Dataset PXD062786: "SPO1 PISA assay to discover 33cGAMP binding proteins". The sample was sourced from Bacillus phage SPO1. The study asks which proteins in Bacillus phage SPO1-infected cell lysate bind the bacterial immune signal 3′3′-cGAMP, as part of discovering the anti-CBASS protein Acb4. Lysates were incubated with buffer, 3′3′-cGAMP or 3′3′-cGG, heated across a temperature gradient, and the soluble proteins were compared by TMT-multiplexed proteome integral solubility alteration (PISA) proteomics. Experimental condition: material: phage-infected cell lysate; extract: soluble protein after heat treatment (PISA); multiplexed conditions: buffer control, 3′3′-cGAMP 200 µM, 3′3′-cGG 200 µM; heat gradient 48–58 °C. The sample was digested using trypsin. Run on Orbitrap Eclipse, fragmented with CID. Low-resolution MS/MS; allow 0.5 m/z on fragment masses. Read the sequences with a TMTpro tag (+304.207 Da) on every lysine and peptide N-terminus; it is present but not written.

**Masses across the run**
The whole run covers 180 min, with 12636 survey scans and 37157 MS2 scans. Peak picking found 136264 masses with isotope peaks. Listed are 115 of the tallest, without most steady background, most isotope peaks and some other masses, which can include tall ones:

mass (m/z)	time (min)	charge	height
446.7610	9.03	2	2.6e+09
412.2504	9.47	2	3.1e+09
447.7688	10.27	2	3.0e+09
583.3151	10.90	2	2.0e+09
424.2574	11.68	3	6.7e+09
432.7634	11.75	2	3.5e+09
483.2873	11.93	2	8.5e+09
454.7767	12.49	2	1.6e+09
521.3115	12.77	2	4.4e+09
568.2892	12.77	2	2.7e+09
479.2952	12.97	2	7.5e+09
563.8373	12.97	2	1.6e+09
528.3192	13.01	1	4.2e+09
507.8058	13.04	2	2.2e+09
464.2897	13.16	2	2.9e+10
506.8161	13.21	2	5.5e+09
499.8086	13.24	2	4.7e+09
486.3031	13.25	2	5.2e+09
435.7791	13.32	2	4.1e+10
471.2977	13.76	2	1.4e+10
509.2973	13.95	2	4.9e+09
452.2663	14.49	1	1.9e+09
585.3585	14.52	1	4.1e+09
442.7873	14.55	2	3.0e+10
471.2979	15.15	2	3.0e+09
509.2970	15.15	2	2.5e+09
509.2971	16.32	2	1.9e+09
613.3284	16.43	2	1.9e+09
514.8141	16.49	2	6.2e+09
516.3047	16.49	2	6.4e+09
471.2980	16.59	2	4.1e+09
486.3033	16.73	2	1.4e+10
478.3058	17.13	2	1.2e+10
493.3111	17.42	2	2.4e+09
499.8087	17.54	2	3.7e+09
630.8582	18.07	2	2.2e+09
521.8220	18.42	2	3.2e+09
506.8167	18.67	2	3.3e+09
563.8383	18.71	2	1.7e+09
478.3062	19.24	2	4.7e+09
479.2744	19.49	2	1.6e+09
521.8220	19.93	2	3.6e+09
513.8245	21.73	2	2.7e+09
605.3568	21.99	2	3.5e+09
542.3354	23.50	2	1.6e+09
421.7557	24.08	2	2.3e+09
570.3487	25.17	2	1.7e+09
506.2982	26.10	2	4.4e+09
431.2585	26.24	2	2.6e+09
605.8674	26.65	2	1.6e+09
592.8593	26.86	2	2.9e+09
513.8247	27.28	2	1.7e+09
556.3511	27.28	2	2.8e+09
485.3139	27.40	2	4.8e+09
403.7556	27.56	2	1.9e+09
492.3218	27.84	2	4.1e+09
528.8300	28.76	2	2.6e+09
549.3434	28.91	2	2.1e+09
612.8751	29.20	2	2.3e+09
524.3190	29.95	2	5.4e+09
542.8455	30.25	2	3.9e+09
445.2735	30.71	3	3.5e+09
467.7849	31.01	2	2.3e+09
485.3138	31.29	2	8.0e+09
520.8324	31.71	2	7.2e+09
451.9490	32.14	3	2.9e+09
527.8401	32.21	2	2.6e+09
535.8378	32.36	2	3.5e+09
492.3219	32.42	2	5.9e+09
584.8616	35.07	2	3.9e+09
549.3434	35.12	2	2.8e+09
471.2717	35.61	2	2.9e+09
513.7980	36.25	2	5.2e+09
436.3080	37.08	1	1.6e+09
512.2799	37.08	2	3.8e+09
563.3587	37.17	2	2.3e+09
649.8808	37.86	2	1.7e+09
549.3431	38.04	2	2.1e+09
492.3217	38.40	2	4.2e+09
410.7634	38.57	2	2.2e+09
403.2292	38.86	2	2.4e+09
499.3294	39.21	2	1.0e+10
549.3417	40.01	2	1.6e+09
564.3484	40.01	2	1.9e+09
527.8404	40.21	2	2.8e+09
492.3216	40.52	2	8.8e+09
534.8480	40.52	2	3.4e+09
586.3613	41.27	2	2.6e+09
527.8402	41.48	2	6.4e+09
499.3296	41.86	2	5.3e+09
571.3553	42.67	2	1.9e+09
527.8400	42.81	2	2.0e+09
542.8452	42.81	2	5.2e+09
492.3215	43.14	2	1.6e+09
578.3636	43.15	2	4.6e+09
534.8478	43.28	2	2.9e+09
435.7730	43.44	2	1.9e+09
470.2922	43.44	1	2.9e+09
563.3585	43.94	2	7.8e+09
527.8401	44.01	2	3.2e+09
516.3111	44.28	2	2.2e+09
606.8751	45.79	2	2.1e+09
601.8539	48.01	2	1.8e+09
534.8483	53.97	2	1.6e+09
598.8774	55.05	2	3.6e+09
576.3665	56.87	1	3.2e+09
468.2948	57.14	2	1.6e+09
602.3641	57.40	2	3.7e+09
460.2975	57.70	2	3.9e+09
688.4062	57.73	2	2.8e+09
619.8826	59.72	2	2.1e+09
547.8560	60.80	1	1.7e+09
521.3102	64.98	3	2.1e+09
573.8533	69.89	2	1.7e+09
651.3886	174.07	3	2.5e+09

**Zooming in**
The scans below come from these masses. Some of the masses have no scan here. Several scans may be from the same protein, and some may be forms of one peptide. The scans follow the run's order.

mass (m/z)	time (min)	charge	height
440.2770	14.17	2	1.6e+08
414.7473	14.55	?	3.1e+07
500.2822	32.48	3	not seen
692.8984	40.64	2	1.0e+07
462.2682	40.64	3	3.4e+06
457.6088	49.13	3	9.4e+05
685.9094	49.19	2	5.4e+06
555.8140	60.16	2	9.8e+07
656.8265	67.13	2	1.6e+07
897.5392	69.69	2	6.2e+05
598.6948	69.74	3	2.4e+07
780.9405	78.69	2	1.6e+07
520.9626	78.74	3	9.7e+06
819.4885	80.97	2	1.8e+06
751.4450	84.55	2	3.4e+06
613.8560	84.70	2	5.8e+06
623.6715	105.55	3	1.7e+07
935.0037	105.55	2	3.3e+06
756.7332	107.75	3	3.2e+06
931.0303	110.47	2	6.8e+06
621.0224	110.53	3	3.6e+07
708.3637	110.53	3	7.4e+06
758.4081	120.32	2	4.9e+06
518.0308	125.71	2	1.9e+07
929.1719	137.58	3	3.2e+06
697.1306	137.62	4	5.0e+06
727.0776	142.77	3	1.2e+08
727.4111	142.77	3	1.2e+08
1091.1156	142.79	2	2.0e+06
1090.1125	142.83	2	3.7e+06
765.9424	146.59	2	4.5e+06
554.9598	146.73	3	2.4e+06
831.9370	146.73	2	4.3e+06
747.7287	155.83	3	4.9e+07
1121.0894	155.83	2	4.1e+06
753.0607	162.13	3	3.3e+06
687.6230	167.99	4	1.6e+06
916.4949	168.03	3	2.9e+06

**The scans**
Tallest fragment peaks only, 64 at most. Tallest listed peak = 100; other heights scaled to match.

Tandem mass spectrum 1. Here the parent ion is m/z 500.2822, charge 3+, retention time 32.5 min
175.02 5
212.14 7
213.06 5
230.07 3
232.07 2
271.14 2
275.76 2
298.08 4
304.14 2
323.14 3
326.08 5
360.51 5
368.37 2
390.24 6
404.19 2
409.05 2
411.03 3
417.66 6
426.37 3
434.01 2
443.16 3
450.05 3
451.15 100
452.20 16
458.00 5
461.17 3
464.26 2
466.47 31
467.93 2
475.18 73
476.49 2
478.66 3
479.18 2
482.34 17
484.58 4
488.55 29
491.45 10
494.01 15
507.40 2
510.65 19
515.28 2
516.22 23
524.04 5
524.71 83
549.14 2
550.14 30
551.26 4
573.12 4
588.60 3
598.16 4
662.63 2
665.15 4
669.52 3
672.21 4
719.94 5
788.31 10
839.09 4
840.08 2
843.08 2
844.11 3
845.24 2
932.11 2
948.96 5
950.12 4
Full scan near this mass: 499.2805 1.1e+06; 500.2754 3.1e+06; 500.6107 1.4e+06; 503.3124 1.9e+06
Fragment assignments:
  451.15 y1
  550.14 y2
  665.15 y3
  390.24 y4++
  516.22 b2
  573.12 b3
  360.51 b4++
  417.66 b5++
  475.18 b6++
  524.71 b7++
  466.47 b6-H2O++
  494.01 precursor-H2O+++
  452.20 y1 iso1
  551.26 y2 iso1
Call: PNGM[Oxidation]NDVK
Confidence: 0.90

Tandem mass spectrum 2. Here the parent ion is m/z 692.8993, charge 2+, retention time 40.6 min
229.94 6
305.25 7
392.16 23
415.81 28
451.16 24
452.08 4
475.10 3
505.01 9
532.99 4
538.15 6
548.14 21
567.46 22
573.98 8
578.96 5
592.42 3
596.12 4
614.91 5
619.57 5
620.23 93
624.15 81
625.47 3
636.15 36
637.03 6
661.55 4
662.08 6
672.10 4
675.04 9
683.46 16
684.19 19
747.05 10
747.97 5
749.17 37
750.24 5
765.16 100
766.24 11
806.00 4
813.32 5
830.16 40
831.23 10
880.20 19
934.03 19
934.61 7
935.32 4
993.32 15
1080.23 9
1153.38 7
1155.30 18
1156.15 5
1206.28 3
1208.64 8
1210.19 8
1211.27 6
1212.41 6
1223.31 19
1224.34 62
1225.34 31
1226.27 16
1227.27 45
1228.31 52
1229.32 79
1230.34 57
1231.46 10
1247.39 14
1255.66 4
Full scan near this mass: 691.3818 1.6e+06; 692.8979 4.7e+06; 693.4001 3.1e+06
Fragment assignments:
  451.16 y1
  636.15 y3
  765.16 y4
  880.20 y5
  993.32 y6
  392.16 b1
  505.01 b2
  620.23 b3
  749.17 b4
  934.03 b6
  683.46 precursor-H2O++
  452.08 y1 iso1
  637.03 y3 iso1
  750.24 b4 iso1
  766.24 y4 iso1
Call: SLDEGQK
Confidence: 0.99

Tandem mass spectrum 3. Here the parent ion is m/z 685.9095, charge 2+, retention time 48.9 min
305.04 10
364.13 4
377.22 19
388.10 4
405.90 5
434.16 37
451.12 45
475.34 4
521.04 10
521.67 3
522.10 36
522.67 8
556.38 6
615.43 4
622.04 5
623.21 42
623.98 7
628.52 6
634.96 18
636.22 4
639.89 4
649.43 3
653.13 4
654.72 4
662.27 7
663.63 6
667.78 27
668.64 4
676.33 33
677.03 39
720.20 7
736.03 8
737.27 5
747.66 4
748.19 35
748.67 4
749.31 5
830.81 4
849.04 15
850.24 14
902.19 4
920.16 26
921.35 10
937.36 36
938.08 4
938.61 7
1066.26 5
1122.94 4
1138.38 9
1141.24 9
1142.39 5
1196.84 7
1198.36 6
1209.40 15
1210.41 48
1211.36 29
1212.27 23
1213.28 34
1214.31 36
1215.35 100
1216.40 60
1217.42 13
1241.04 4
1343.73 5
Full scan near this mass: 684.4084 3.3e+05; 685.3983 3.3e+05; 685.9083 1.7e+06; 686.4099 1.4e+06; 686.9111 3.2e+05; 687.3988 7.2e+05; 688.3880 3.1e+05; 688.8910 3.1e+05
Fragment assignments:
  451.12 y1
  522.10 y2
  623.21 y3
  736.03 y4
  937.36 y6
  434.16 b1
  521.04 b2
  634.96 b3
  748.19 b4
  849.04 b5
  920.16 b6
  902.19 b6-H2O
  405.90 a1
  720.20 a4
  677.03 precursor-H2O++
  921.35 b6 iso1
Call: ESNLTAK
Confidence: 0.99

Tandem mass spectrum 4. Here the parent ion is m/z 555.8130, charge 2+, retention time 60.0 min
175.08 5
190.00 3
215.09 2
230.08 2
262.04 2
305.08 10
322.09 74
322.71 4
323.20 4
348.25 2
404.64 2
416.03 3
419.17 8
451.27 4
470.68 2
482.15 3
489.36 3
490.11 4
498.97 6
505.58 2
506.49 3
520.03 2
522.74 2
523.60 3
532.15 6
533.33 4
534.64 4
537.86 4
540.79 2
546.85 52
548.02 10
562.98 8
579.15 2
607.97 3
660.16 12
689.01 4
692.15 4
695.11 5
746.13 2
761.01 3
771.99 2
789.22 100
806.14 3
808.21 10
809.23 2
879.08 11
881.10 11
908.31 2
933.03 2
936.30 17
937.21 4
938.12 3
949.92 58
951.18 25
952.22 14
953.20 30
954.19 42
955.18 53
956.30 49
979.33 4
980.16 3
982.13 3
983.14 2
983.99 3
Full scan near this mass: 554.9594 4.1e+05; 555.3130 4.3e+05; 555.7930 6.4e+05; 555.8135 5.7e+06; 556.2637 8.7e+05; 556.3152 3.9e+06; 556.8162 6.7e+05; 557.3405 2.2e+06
Fragment assignments:
  175.08 y1
  416.03 y4
  562.98 y5
  692.15 y6
  419.17 b1
  695.11 b3
  808.21 b4
  879.08 b5
  936.30 b6
  520.03 a2
  908.31 a6
  546.85 precursor-H2O++
  809.23 b4 iso1
  937.21 b6 iso1
Call: NEFLAGR
Confidence: 0.90

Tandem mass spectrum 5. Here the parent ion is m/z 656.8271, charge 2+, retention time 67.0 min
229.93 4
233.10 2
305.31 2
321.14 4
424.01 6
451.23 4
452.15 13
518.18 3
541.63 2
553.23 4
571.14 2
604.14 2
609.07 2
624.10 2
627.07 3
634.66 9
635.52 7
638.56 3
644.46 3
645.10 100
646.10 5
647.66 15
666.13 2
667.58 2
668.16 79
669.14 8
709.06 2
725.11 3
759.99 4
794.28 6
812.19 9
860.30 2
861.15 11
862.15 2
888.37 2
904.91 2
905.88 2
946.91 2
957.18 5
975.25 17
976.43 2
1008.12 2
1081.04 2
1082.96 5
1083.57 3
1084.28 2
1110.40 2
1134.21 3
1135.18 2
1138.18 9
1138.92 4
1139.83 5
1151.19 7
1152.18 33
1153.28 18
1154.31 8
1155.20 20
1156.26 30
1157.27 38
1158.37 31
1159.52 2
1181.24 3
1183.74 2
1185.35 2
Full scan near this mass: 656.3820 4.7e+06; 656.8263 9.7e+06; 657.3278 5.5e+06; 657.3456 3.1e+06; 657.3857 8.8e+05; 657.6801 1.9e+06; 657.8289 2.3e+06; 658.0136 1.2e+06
Fragment assignments:
  645.10 y5
  861.15 y7
  452.15 b1
  553.23 b2
  668.16 b3
  725.11 b4
  812.19 b5
  975.25 b6
  1138.18 b7
  627.07 y5-H2O
  794.28 b5-H2O
  957.18 b6-H2O
  424.01 a1
  1110.40 a7
  647.66 precursor-H2O++
  646.10 y5 iso1
  669.14 b3 iso1
  862.15 y7 iso1
  976.43 b6 iso1
Call: FTDGSYYR
Confidence: 0.99

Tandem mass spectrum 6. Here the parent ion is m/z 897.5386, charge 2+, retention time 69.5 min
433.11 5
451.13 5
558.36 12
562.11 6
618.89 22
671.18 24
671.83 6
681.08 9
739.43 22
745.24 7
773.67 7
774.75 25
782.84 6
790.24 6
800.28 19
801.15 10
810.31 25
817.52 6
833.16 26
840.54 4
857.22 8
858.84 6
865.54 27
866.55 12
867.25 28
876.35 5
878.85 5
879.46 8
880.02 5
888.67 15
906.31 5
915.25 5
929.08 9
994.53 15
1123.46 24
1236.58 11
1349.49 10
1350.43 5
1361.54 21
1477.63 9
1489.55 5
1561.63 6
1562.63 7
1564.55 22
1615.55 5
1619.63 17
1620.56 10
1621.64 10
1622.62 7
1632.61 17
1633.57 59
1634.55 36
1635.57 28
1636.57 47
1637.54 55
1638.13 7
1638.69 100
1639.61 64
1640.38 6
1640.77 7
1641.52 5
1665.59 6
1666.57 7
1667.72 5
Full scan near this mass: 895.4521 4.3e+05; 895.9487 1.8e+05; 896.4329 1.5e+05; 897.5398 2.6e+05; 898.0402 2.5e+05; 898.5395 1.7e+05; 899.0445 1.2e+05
Fragment assignments:
  558.36 y5
  671.18 y6
  800.28 y7
  1361.54 y9
  433.11 b1
  865.54 b2
  994.53 b3
  1123.46 b4
  1236.58 b5
  618.89 b5++
  1349.49 b6
  1477.63 b7
  739.43 b7++
  774.75 b8++
  1619.63 b9
  810.31 b9++
  888.67 precursor-H2O++
  801.15 y7 iso1
  866.55 b2 iso1
  1350.43 b6 iso1
  1620.56 b9 iso1
Call: QKEEIIQAAR
Confidence: 0.99

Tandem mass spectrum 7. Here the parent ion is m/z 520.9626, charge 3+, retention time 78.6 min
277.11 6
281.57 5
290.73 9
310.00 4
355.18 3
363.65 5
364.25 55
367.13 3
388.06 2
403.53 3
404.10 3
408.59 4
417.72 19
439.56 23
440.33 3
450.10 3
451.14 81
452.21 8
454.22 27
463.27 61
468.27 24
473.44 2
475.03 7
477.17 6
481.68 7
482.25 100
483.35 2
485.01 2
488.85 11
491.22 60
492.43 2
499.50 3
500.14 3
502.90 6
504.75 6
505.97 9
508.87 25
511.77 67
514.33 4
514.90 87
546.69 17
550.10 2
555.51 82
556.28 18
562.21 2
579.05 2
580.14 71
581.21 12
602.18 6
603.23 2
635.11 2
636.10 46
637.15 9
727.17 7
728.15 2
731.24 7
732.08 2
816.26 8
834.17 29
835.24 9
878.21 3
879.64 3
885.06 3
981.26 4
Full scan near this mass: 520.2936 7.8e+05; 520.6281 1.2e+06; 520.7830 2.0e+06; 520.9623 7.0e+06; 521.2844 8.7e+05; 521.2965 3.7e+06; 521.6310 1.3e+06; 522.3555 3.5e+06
Fragment assignments:
  451.14 y1
  580.14 y2
  290.73 y2++
  727.17 y3
  364.25 y3++
  463.27 y5++
  636.10 b3
  367.13 b4++
  834.17 b5
  417.72 b5++
  981.26 b6
  491.22 b6++
  555.51 b7++
  454.22 y5-H2O++
  816.26 b5-H2O
  482.25 b6-H2O++
  546.69 b7-H2O++
  514.90 precursor-H2O+++
  452.21 y1 iso1
  581.21 y2 iso1
  637.15 b3 iso1
  728.15 y3 iso1
  835.24 b5 iso1
Call: TTEPTFEK
Confidence: 0.95

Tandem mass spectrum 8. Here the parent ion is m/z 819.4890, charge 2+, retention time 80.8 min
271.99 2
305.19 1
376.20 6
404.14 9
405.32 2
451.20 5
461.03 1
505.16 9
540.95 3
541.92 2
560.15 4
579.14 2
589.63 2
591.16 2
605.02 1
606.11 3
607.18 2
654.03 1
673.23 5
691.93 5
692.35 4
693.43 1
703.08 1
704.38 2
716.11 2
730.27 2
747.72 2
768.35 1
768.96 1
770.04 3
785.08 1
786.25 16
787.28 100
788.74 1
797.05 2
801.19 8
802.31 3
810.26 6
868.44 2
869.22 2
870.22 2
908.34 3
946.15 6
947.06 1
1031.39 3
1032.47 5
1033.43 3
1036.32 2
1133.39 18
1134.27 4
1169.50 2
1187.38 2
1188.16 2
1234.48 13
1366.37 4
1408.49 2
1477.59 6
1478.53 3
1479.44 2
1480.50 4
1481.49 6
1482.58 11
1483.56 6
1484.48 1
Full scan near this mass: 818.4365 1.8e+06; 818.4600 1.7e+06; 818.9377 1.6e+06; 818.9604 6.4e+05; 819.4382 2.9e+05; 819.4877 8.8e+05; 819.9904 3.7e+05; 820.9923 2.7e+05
Fragment assignments:
  451.20 y1
  692.35 y3
  908.34 y5
  1133.39 y8
  1234.48 y9
  404.14 b1
  505.16 b2
  730.27 b5
  1187.38 b9
  1169.50 b9-H2O
  376.20 a1
  1031.39 a8
  810.26 precursor-H2O++
  405.32 b1 iso1
  693.43 y3 iso1
  1134.27 y8 iso1
Call: VTPGATDIQK
Confidence: 0.99

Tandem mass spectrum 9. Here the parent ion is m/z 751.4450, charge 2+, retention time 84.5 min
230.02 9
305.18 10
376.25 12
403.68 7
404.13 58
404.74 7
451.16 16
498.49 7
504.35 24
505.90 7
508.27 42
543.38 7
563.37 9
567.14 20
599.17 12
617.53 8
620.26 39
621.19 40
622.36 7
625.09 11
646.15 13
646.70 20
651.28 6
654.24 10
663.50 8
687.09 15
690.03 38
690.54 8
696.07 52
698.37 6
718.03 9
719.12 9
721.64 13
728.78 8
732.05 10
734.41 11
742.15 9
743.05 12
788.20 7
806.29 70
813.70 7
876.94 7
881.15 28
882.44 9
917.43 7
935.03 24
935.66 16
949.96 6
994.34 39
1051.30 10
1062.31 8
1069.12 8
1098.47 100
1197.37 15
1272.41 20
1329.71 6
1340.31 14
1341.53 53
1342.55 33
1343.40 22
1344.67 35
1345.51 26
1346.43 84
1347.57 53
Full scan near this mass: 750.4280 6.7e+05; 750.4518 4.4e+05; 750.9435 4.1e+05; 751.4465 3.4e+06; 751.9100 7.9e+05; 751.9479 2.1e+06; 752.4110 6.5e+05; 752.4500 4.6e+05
Fragment assignments:
  451.16 y1
  508.27 y2
  621.19 y3
  806.29 y5
  403.68 y5++
  1098.47 y7
  404.13 b1
  567.14 b2
  696.07 b3
  881.15 b5
  994.34 b6
  1051.30 b7
  917.43 y6-H2O
  376.25 a1
  742.15 precursor-H2O++
  622.36 y3 iso1
Call: VYEGQLGK
Confidence: 0.95

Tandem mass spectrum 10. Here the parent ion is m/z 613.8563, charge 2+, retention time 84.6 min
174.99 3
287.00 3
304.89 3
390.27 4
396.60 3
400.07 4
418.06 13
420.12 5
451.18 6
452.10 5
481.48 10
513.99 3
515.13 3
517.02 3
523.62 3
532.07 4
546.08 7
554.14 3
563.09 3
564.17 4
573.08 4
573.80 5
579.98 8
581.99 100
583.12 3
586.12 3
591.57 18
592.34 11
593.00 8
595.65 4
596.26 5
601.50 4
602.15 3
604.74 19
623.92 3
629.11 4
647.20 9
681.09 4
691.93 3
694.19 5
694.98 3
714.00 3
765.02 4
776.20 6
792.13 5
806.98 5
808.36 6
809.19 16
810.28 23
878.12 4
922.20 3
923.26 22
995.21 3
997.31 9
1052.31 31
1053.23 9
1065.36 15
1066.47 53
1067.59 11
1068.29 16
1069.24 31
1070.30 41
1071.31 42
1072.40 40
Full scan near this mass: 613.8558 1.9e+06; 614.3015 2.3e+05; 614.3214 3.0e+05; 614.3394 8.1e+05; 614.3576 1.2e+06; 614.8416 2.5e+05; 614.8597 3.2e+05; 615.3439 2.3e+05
Fragment assignments:
  174.99 y1
  579.98 y4
  681.09 y5
  809.19 y6
  418.06 b1
  546.08 b2
  647.20 b3
  810.28 b4
  923.26 b5
  1052.31 b6
  287.00 y2-NH3
  400.07 y3-NH3
  563.09 y4-NH3
  629.11 b3-H2O
  604.74 precursor-H2O++
  1053.23 b6 iso1
Call: IQTYIER
Confidence: 0.99

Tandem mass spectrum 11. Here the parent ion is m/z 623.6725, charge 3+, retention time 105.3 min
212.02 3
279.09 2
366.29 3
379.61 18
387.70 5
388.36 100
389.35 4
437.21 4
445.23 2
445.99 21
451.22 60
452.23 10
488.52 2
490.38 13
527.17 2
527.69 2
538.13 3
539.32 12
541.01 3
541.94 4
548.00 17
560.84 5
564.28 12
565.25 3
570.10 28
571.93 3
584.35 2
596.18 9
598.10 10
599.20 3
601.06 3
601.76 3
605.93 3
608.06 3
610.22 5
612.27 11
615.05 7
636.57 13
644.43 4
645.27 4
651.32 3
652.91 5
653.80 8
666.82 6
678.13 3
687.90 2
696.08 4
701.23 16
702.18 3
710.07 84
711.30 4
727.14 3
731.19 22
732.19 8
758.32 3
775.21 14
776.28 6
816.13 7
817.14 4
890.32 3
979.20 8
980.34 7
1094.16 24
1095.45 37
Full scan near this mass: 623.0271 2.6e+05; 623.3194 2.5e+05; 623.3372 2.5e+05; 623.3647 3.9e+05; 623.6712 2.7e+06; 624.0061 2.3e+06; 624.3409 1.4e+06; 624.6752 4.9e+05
Fragment assignments:
  451.22 y1
  564.28 y2
  678.13 y3
  775.21 y4
  388.36 y4++
  890.32 y5
  445.99 y5++
  527.17 y6++
  816.13 b4
  979.20 b5
  490.38 b5++
  1094.16 b6
  548.00 b6++
  596.18 b7++
  710.07 b9++
  758.32 y4-NH3
  701.23 b9-H2O++ or b9-NH3++
  452.23 y1 iso1
  565.25 y2 iso1
  776.28 y4 iso1
  817.14 b4 iso1
Call: AYYNYDPNLK
Confidence: 0.99

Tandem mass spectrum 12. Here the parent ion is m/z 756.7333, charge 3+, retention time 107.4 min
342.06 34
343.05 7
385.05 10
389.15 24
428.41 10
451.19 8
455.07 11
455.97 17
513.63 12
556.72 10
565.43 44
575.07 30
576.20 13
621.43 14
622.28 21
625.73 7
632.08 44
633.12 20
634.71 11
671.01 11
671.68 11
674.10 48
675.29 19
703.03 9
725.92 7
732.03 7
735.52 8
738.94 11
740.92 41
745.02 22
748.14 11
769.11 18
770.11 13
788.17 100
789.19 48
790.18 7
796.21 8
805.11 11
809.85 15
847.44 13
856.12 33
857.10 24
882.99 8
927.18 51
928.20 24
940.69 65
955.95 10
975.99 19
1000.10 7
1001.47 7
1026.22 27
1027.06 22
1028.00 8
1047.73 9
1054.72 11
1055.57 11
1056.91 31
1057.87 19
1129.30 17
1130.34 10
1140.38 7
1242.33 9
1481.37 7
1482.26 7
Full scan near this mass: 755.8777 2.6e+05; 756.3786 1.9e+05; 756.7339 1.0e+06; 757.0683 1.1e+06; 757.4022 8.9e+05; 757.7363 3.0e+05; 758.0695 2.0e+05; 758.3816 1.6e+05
Fragment assignments:
  632.08 y6
  769.11 y7
  385.05 y7++
  856.12 y8
  428.41 y8++
  927.18 y9
  1026.22 y10
  513.63 y10++
  634.71 y12++
  740.92 y14++
  565.43 y16+++
  674.10 b4
  788.17 b5
  1129.30 b8
  1242.33 b9
  621.43 b9++
  671.01 b10++
  882.99 b15++
  940.69 b16++
  1047.73 b18++
  455.07 y9-H2O++
  625.73 y12-H2O++
  809.85 b13-H2O++
  575.07 y5 or b3
  847.44 y16++ or b14++
  633.12 y6 iso1
  675.29 b4 iso1
  789.19 b5 iso1
  928.20 y9 iso1
  1027.06 y10 iso1
  1130.34 b8 iso1
Call: GNVVNPDEIVASHGADTLR
Confidence: 0.99

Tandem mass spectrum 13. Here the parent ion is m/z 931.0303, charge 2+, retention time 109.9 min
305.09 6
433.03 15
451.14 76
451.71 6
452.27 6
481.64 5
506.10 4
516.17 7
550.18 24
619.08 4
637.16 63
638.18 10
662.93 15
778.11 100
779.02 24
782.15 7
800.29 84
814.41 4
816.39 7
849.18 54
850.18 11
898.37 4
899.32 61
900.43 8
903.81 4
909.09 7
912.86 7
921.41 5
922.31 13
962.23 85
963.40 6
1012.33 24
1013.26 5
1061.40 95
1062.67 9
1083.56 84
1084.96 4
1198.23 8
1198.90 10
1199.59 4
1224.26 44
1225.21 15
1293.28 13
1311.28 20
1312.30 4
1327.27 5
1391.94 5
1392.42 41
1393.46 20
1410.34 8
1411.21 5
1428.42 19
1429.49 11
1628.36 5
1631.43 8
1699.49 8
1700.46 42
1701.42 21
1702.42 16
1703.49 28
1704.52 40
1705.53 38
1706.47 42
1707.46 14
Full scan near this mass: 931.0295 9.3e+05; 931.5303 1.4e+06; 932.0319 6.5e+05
Fragment assignments:
  451.14 y1
  550.18 y2
  637.16 y3
  800.29 y4
  899.32 y5
  1012.33 y6
  1083.56 y7
  1428.42 y10
  433.03 b1
  662.93 b3
  778.11 b4
  849.18 b5
  962.23 b6
  1061.40 b7
  1224.26 b8
  1311.28 b9
  1410.34 b10
  619.08 y3-H2O
  782.15 y4-H2O
  516.17 b2-H2O
  1293.28 b9-H2O
  1392.42 b10-H2O
  506.10 a2
  638.18 y3 iso1
  779.02 b4 iso1
  850.18 b5 iso1
  900.43 y5 iso1
  963.40 b6 iso1
  1013.26 y6 iso1
  1225.21 b8 iso1
  1312.30 b9 iso1
  1411.21 b10 iso1
  1429.49 y10 iso1
Call: QTEDAIVYSVK
Confidence: 0.99

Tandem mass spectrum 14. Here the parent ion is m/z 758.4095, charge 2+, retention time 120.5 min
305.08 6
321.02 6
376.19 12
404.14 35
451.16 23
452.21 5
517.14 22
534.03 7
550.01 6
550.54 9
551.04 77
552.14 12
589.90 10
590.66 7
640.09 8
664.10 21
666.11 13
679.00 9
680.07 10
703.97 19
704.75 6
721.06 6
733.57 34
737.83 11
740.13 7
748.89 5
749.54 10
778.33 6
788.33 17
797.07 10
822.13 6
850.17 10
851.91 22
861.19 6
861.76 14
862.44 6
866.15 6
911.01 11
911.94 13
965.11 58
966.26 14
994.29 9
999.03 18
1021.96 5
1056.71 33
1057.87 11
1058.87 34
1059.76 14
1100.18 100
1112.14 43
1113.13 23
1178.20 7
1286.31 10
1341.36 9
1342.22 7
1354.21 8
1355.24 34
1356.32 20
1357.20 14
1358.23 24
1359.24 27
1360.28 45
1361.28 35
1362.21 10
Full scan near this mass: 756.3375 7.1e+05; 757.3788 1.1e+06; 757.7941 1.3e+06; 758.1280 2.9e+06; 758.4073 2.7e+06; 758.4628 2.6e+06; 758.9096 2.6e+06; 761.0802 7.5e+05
Fragment assignments:
  551.04 y4
  666.11 y5
  851.91 y7
  999.03 y8
  1112.14 y9
  404.14 b1
  517.14 b2
  664.10 b3
  721.06 b4
  850.17 b5
  965.11 b6
  1178.20 b8
  1341.36 b9
  321.02 y2-NH3
  534.03 y4-NH3
  822.13 a5
  552.14 y4 iso1
  966.26 b6 iso1
  1113.13 y9 iso1
  1342.22 b9 iso1
Call: VLFGEDNVYR
Confidence: 0.99

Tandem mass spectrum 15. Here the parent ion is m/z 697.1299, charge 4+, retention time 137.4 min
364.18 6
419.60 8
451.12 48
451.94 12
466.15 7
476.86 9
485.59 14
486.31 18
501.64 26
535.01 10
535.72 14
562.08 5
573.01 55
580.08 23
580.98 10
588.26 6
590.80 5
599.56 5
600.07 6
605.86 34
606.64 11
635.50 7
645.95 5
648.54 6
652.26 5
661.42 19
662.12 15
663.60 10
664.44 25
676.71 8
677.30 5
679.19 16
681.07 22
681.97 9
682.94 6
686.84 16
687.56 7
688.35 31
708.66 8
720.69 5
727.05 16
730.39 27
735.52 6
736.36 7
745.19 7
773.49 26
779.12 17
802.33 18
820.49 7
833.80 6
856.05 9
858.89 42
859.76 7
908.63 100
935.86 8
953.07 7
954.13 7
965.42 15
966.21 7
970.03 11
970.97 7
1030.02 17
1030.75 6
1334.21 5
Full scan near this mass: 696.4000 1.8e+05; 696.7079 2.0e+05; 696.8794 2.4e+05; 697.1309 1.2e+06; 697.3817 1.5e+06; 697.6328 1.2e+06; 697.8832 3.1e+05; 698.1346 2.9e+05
Fragment assignments:
  451.12 y1
  580.08 y2
  727.05 y3
  364.18 y3++
  856.05 y4
  970.03 y5
  485.59 y5++
  535.01 y6++
  730.39 y9++
  466.15 b5++
  501.64 b6++
  663.60 b9++
  745.19 b10++
  802.33 b11++
  858.89 b12++
  908.63 b13++
  965.42 b14++
  1030.02 b15++
  677.30 a3
  573.01 b2-NH3 or b12+++
  451.94 y1 iso1
  580.98 y2 iso1
  970.97 y5 iso1
Call: REDLIAPVQYNLVNEM[Oxidation]EK
Confidence: 0.99

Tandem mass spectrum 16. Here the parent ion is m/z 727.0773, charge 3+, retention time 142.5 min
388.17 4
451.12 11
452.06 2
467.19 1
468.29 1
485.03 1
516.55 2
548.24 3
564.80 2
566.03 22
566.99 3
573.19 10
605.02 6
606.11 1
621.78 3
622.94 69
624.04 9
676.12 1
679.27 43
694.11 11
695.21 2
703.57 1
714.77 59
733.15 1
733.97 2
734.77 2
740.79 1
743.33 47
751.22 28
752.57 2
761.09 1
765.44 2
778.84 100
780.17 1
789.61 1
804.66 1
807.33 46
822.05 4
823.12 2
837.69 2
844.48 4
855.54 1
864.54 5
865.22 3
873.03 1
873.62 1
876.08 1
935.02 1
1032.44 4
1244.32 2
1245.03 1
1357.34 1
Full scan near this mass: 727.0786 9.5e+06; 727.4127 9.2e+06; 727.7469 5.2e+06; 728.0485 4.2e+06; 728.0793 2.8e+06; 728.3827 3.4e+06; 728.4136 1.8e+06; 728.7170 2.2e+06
Fragment assignments:
  451.12 y1
  566.03 y2
  694.11 y4
  751.22 y5
  822.05 y6
  1032.44 b7
  516.55 b7++
  573.19 b8++
  679.27 b10++
  714.77 b11++
  743.33 b12++
  778.84 b13++
  807.33 b14++
  864.54 b15++
  548.24 y2-H2O
  605.02 y3-H2O
  622.94 y3 or b9++
  452.06 y1 iso1
  566.99 y2 iso1
  606.11 y3-H2O iso1
  695.21 y4 iso1
  823.12 y6 iso1
Call: DDQNVGVIVLAGAGDK
Confidence: 0.99

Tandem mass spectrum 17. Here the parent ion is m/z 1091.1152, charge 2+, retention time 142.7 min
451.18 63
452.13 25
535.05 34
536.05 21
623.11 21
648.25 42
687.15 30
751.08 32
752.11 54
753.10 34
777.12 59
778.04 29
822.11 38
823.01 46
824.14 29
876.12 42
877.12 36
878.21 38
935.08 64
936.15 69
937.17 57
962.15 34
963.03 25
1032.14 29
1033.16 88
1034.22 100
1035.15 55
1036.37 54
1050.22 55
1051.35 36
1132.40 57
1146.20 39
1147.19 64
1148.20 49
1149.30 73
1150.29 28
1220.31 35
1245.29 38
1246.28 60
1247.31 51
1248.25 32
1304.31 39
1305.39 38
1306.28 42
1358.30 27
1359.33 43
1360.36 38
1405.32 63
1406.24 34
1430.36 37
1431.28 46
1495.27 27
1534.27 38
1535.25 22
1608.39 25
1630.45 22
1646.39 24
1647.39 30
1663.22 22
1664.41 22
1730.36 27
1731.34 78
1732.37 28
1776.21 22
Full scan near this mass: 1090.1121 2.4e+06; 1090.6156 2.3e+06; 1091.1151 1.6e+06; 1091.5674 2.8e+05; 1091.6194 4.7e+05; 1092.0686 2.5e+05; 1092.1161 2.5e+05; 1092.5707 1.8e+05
Fragment assignments:
  451.18 y1
  623.11 y3
  751.08 y5
  822.11 y6
  935.08 y7
  1034.22 y8
  1246.28 y10
  535.05 b2
  1033.16 b7
  1146.20 b8
  1245.29 b9
  1358.30 b10
  452.13 y1 iso1
  1035.15 y8 iso1
  1247.31 y10 iso1
Call: DDQN[Deamidated]VGVIVLAGAGDK picked at isotope +1
Confidence: 0.65
Not ruled out: DDQ[Deamidated]NVGVIVLAGAGDK picked at isotope +1 (prob. 0.15); DDQNVGVIVLAGAGDK picked at isotope +2 (prob. 0.10)

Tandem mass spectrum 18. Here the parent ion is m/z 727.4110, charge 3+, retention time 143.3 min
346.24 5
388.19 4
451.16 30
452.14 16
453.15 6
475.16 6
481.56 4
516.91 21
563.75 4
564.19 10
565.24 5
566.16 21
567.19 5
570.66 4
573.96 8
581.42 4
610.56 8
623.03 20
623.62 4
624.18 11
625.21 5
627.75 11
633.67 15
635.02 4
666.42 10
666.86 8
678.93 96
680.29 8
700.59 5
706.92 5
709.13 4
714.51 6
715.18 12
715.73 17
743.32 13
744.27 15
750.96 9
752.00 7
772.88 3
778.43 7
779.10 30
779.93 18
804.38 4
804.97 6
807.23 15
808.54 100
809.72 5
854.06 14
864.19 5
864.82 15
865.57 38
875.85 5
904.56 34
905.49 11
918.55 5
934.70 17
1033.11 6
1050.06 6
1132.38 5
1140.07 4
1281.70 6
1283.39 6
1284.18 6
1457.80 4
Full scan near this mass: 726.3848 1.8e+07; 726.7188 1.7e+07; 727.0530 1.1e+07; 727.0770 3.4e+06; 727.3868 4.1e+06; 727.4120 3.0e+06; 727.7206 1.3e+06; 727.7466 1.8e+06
Fragment assignments:
  451.16 y1
  566.16 y2
  678.93 b10++
  715.18 b11++
  743.32 b12++
  779.10 b13++
  807.23 b14++
  864.82 b15++
  804.38 y6-H2O
  564.19 b8-H2O++
  623.03 y3 or b9++
  567.19 y2 iso1
Call: DDQNVGVIVLAGAGDK picked at isotope +1
Confidence: 0.80

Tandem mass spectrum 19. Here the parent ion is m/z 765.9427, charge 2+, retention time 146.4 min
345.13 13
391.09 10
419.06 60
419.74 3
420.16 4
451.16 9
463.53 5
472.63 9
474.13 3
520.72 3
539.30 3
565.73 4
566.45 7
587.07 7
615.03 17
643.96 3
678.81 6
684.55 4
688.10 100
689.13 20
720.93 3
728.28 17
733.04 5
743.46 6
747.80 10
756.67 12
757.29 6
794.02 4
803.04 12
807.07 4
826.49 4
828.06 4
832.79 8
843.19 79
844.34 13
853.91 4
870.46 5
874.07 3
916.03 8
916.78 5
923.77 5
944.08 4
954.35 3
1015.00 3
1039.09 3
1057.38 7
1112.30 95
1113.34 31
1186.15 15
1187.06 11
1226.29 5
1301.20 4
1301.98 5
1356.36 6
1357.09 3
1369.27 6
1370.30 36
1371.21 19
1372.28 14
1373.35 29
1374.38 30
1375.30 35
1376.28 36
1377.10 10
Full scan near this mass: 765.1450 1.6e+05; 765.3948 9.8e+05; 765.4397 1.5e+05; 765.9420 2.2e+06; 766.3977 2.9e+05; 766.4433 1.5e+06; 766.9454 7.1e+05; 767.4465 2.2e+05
Fragment assignments:
  345.13 y3
  474.13 y4
  688.10 y6
  803.04 y7
  916.03 y8
  1112.30 y10
  419.06 b1
  615.03 b3
  728.28 b4
  843.19 b5
  944.08 b6
  1057.38 b7
  1356.36 b10
  391.09 a1
  756.67 precursor-H2O++
  689.13 y6 iso1
  844.34 b5 iso1
  1113.34 y10 iso1
Call: NPVIDTLELGR
Confidence: 0.99

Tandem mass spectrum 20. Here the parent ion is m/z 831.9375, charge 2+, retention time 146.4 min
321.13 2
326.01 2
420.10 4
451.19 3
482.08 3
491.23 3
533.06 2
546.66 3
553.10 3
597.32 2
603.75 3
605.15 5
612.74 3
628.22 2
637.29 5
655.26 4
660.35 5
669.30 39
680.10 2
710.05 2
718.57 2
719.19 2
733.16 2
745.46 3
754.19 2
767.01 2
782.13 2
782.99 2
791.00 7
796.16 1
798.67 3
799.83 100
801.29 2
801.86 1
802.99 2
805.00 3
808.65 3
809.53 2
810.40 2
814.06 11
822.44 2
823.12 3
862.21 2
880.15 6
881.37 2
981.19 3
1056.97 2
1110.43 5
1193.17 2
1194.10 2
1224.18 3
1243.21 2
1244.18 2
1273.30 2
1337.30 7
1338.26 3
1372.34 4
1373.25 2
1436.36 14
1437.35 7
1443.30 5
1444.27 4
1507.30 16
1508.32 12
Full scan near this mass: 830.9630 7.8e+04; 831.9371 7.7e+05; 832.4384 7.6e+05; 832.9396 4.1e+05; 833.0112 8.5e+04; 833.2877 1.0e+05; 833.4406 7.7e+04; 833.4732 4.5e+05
Fragment assignments:
  553.10 y5
  420.10 b1
  680.10 b3
  880.15 b5
  981.19 b6
  1110.43 b7
  1224.18 b8
  1337.30 b9
  1436.36 b10
  1338.26 b9 iso1
  1437.35 b10 iso1
Call: DIM[Oxidation]SLTENLVAH
Confidence: 0.90

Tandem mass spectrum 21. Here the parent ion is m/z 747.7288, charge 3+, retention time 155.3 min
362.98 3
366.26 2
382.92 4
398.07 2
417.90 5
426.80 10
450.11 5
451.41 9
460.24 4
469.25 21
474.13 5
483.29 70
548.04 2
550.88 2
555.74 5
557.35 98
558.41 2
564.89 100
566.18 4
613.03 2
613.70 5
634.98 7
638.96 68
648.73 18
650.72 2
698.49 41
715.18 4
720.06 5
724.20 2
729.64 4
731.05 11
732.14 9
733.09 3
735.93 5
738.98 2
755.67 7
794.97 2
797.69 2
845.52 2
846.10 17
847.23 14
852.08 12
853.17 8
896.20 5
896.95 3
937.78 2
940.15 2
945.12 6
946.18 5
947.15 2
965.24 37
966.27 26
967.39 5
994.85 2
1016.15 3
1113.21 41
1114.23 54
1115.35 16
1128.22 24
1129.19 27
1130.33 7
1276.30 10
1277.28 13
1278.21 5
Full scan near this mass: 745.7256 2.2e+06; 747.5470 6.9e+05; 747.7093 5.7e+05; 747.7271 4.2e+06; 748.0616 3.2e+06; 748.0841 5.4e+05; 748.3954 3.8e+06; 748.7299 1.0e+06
Fragment assignments:
  362.98 y3
  731.05 y7
  846.10 y8
  945.12 y9
  1016.15 y10
  1113.21 y11
  557.35 y11++
  1276.30 y12
  638.96 y12++
  417.90 b1
  852.08 b5
  965.24 b6
  1128.22 b7
  648.73 b9++
  698.49 b10++
  755.67 b11++
  896.20 b14++
  853.17 b5 iso1
  966.27 b6 iso1
Call: LTEM[Oxidation]GIYPAVDPLASTSR
Confidence: 0.99

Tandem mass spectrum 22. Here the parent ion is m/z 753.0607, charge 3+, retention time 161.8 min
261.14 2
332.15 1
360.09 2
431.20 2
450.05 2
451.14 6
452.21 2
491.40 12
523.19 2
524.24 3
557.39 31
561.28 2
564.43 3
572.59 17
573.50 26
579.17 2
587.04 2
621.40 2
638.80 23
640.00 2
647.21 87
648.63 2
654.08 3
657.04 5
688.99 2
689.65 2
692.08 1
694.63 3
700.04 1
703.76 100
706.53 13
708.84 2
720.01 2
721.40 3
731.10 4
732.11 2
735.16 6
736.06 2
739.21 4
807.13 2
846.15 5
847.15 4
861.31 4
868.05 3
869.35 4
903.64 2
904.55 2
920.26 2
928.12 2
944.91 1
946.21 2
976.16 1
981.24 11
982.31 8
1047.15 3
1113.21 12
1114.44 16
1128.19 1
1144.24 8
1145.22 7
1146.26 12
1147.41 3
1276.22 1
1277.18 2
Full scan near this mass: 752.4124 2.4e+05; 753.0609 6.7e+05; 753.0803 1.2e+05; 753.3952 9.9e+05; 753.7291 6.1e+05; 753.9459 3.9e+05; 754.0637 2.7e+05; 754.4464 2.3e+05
Compared with scan 21, this peptide measures about 16.00 Da heavier. The peaks in common include that scan's y7, y8, y11, y11++ and y12++. Moved by the same mass, divided by the ion's charge: scan 21's b5 to 868.05, b6 to 981.24, b7 to 1144.24, b10++ to 706.53.
Fragment assignments:
  731.10 y7
  846.15 y8
  1113.21 y11
  557.39 y11++
  638.80 y12++
  868.05 b5
  981.24 b6
  1144.24 b7
  572.59 b7++
  706.53 b10++
  732.11 y7 iso1
  982.31 b6 iso1
  1145.22 b7 iso1
Call: LTEM[Dioxidation]GIYPAVDPLASTSR
Confidence: 0.85

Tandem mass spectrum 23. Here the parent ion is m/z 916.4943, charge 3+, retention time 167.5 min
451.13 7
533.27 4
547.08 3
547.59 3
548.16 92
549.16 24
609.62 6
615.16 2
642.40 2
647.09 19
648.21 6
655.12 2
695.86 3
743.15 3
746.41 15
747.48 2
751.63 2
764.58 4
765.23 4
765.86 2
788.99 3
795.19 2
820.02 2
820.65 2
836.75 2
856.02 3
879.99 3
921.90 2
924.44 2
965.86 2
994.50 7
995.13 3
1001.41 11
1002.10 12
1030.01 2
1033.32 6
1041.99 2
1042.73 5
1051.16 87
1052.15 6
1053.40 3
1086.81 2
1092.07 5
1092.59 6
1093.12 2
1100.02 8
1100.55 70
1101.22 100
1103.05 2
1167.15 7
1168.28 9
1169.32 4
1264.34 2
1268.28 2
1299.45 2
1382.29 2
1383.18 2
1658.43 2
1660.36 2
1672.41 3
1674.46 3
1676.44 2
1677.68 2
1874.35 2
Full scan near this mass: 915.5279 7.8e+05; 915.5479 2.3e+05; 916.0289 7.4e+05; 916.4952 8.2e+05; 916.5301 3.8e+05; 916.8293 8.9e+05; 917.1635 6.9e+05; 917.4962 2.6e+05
Fragment assignments:
  451.13 y1
  548.16 y2
  647.09 y3
  746.41 y4
  609.62 y8++
  533.27 b2
  765.23 b10++
  1001.41 b14++
  1051.16 b15++
  1100.55 b16++
  1041.99 b15-H2O++
  549.16 y2 iso1
  648.21 y3 iso1
  747.48 y4 iso1
Call: DIYEQTITNFETNQVVPK
Confidence: 0.99

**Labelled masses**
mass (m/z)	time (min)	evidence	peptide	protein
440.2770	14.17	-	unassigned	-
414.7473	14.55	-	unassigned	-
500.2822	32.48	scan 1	PNGM[Oxidation]NDVK	-
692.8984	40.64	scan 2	SLDEGQK	-
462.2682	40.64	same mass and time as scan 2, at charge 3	SLDEGQK	-
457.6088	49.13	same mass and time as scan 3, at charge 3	ESNLTAK	Gp15.1 (B6V2Q5)
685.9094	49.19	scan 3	ESNLTAK	Gp15.1 (B6V2Q5)
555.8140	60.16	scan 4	NEFLAGR	-
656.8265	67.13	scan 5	FTDGSYYR	Gp15.1 (B6V2Q5)
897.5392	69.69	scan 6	QKEEIIQAAR	-
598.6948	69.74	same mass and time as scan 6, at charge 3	QKEEIIQAAR	-
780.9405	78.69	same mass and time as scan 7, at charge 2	TTEPTFEK	Gp15.1 (B6V2Q5)
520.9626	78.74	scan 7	TTEPTFEK	Gp15.1 (B6V2Q5)
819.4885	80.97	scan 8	VTPGATDIQK	-
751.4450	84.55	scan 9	VYEGQLGK	-
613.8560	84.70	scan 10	IQTYIER	-
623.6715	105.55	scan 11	AYYNYDPNLK	Gp15.1 (B6V2Q5)
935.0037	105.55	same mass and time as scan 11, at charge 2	AYYNYDPNLK	Gp15.1 (B6V2Q5)
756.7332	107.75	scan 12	GNVVNPDEIVASHGADTLR	-
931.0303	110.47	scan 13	QTEDAIVYSVK	-
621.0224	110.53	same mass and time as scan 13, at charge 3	QTEDAIVYSVK	-
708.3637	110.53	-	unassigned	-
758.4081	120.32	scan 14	VLFGEDNVYR	-
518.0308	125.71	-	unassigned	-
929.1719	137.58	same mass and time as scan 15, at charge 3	REDLIAPVQYNLVNEM[Oxidation]EK	-
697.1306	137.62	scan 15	REDLIAPVQYNLVNEM[Oxidation]EK	-
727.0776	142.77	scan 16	DDQNVGVIVLAGAGDK	-
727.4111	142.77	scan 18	DDQNVGVIVLAGAGDK picked at isotope +1 (uncertain)	-
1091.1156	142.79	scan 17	DDQN[Deamidated]VGVIVLAGAGDK picked at isotope +1 (uncertain)	-
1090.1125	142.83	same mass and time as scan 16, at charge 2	DDQNVGVIVLAGAGDK	-
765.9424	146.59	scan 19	NPVIDTLELGR	-
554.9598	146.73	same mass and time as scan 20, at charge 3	DIM[Oxidation]SLTENLVAH	-
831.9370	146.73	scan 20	DIM[Oxidation]SLTENLVAH	-
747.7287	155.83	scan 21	LTEM[Oxidation]GIYPAVDPLASTSR	-
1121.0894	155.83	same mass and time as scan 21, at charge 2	LTEM[Oxidation]GIYPAVDPLASTSR	-
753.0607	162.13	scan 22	LTEM[Dioxidation]GIYPAVDPLASTSR	-
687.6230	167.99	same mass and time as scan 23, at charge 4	DIYEQTITNFETNQVVPK	Gp15.1 (B6V2Q5)
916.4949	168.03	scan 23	DIYEQTITNFETNQVVPK	Gp15.1 (B6V2Q5)

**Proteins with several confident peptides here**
- Scans 3, 5, 7, 11 and 23: 5 peptides of Gp15.1 (15.1, B6V2Q5). These scans cover residues 98-107, 131-138, 198-205, 233-239 and 254-271 of its 362 residues.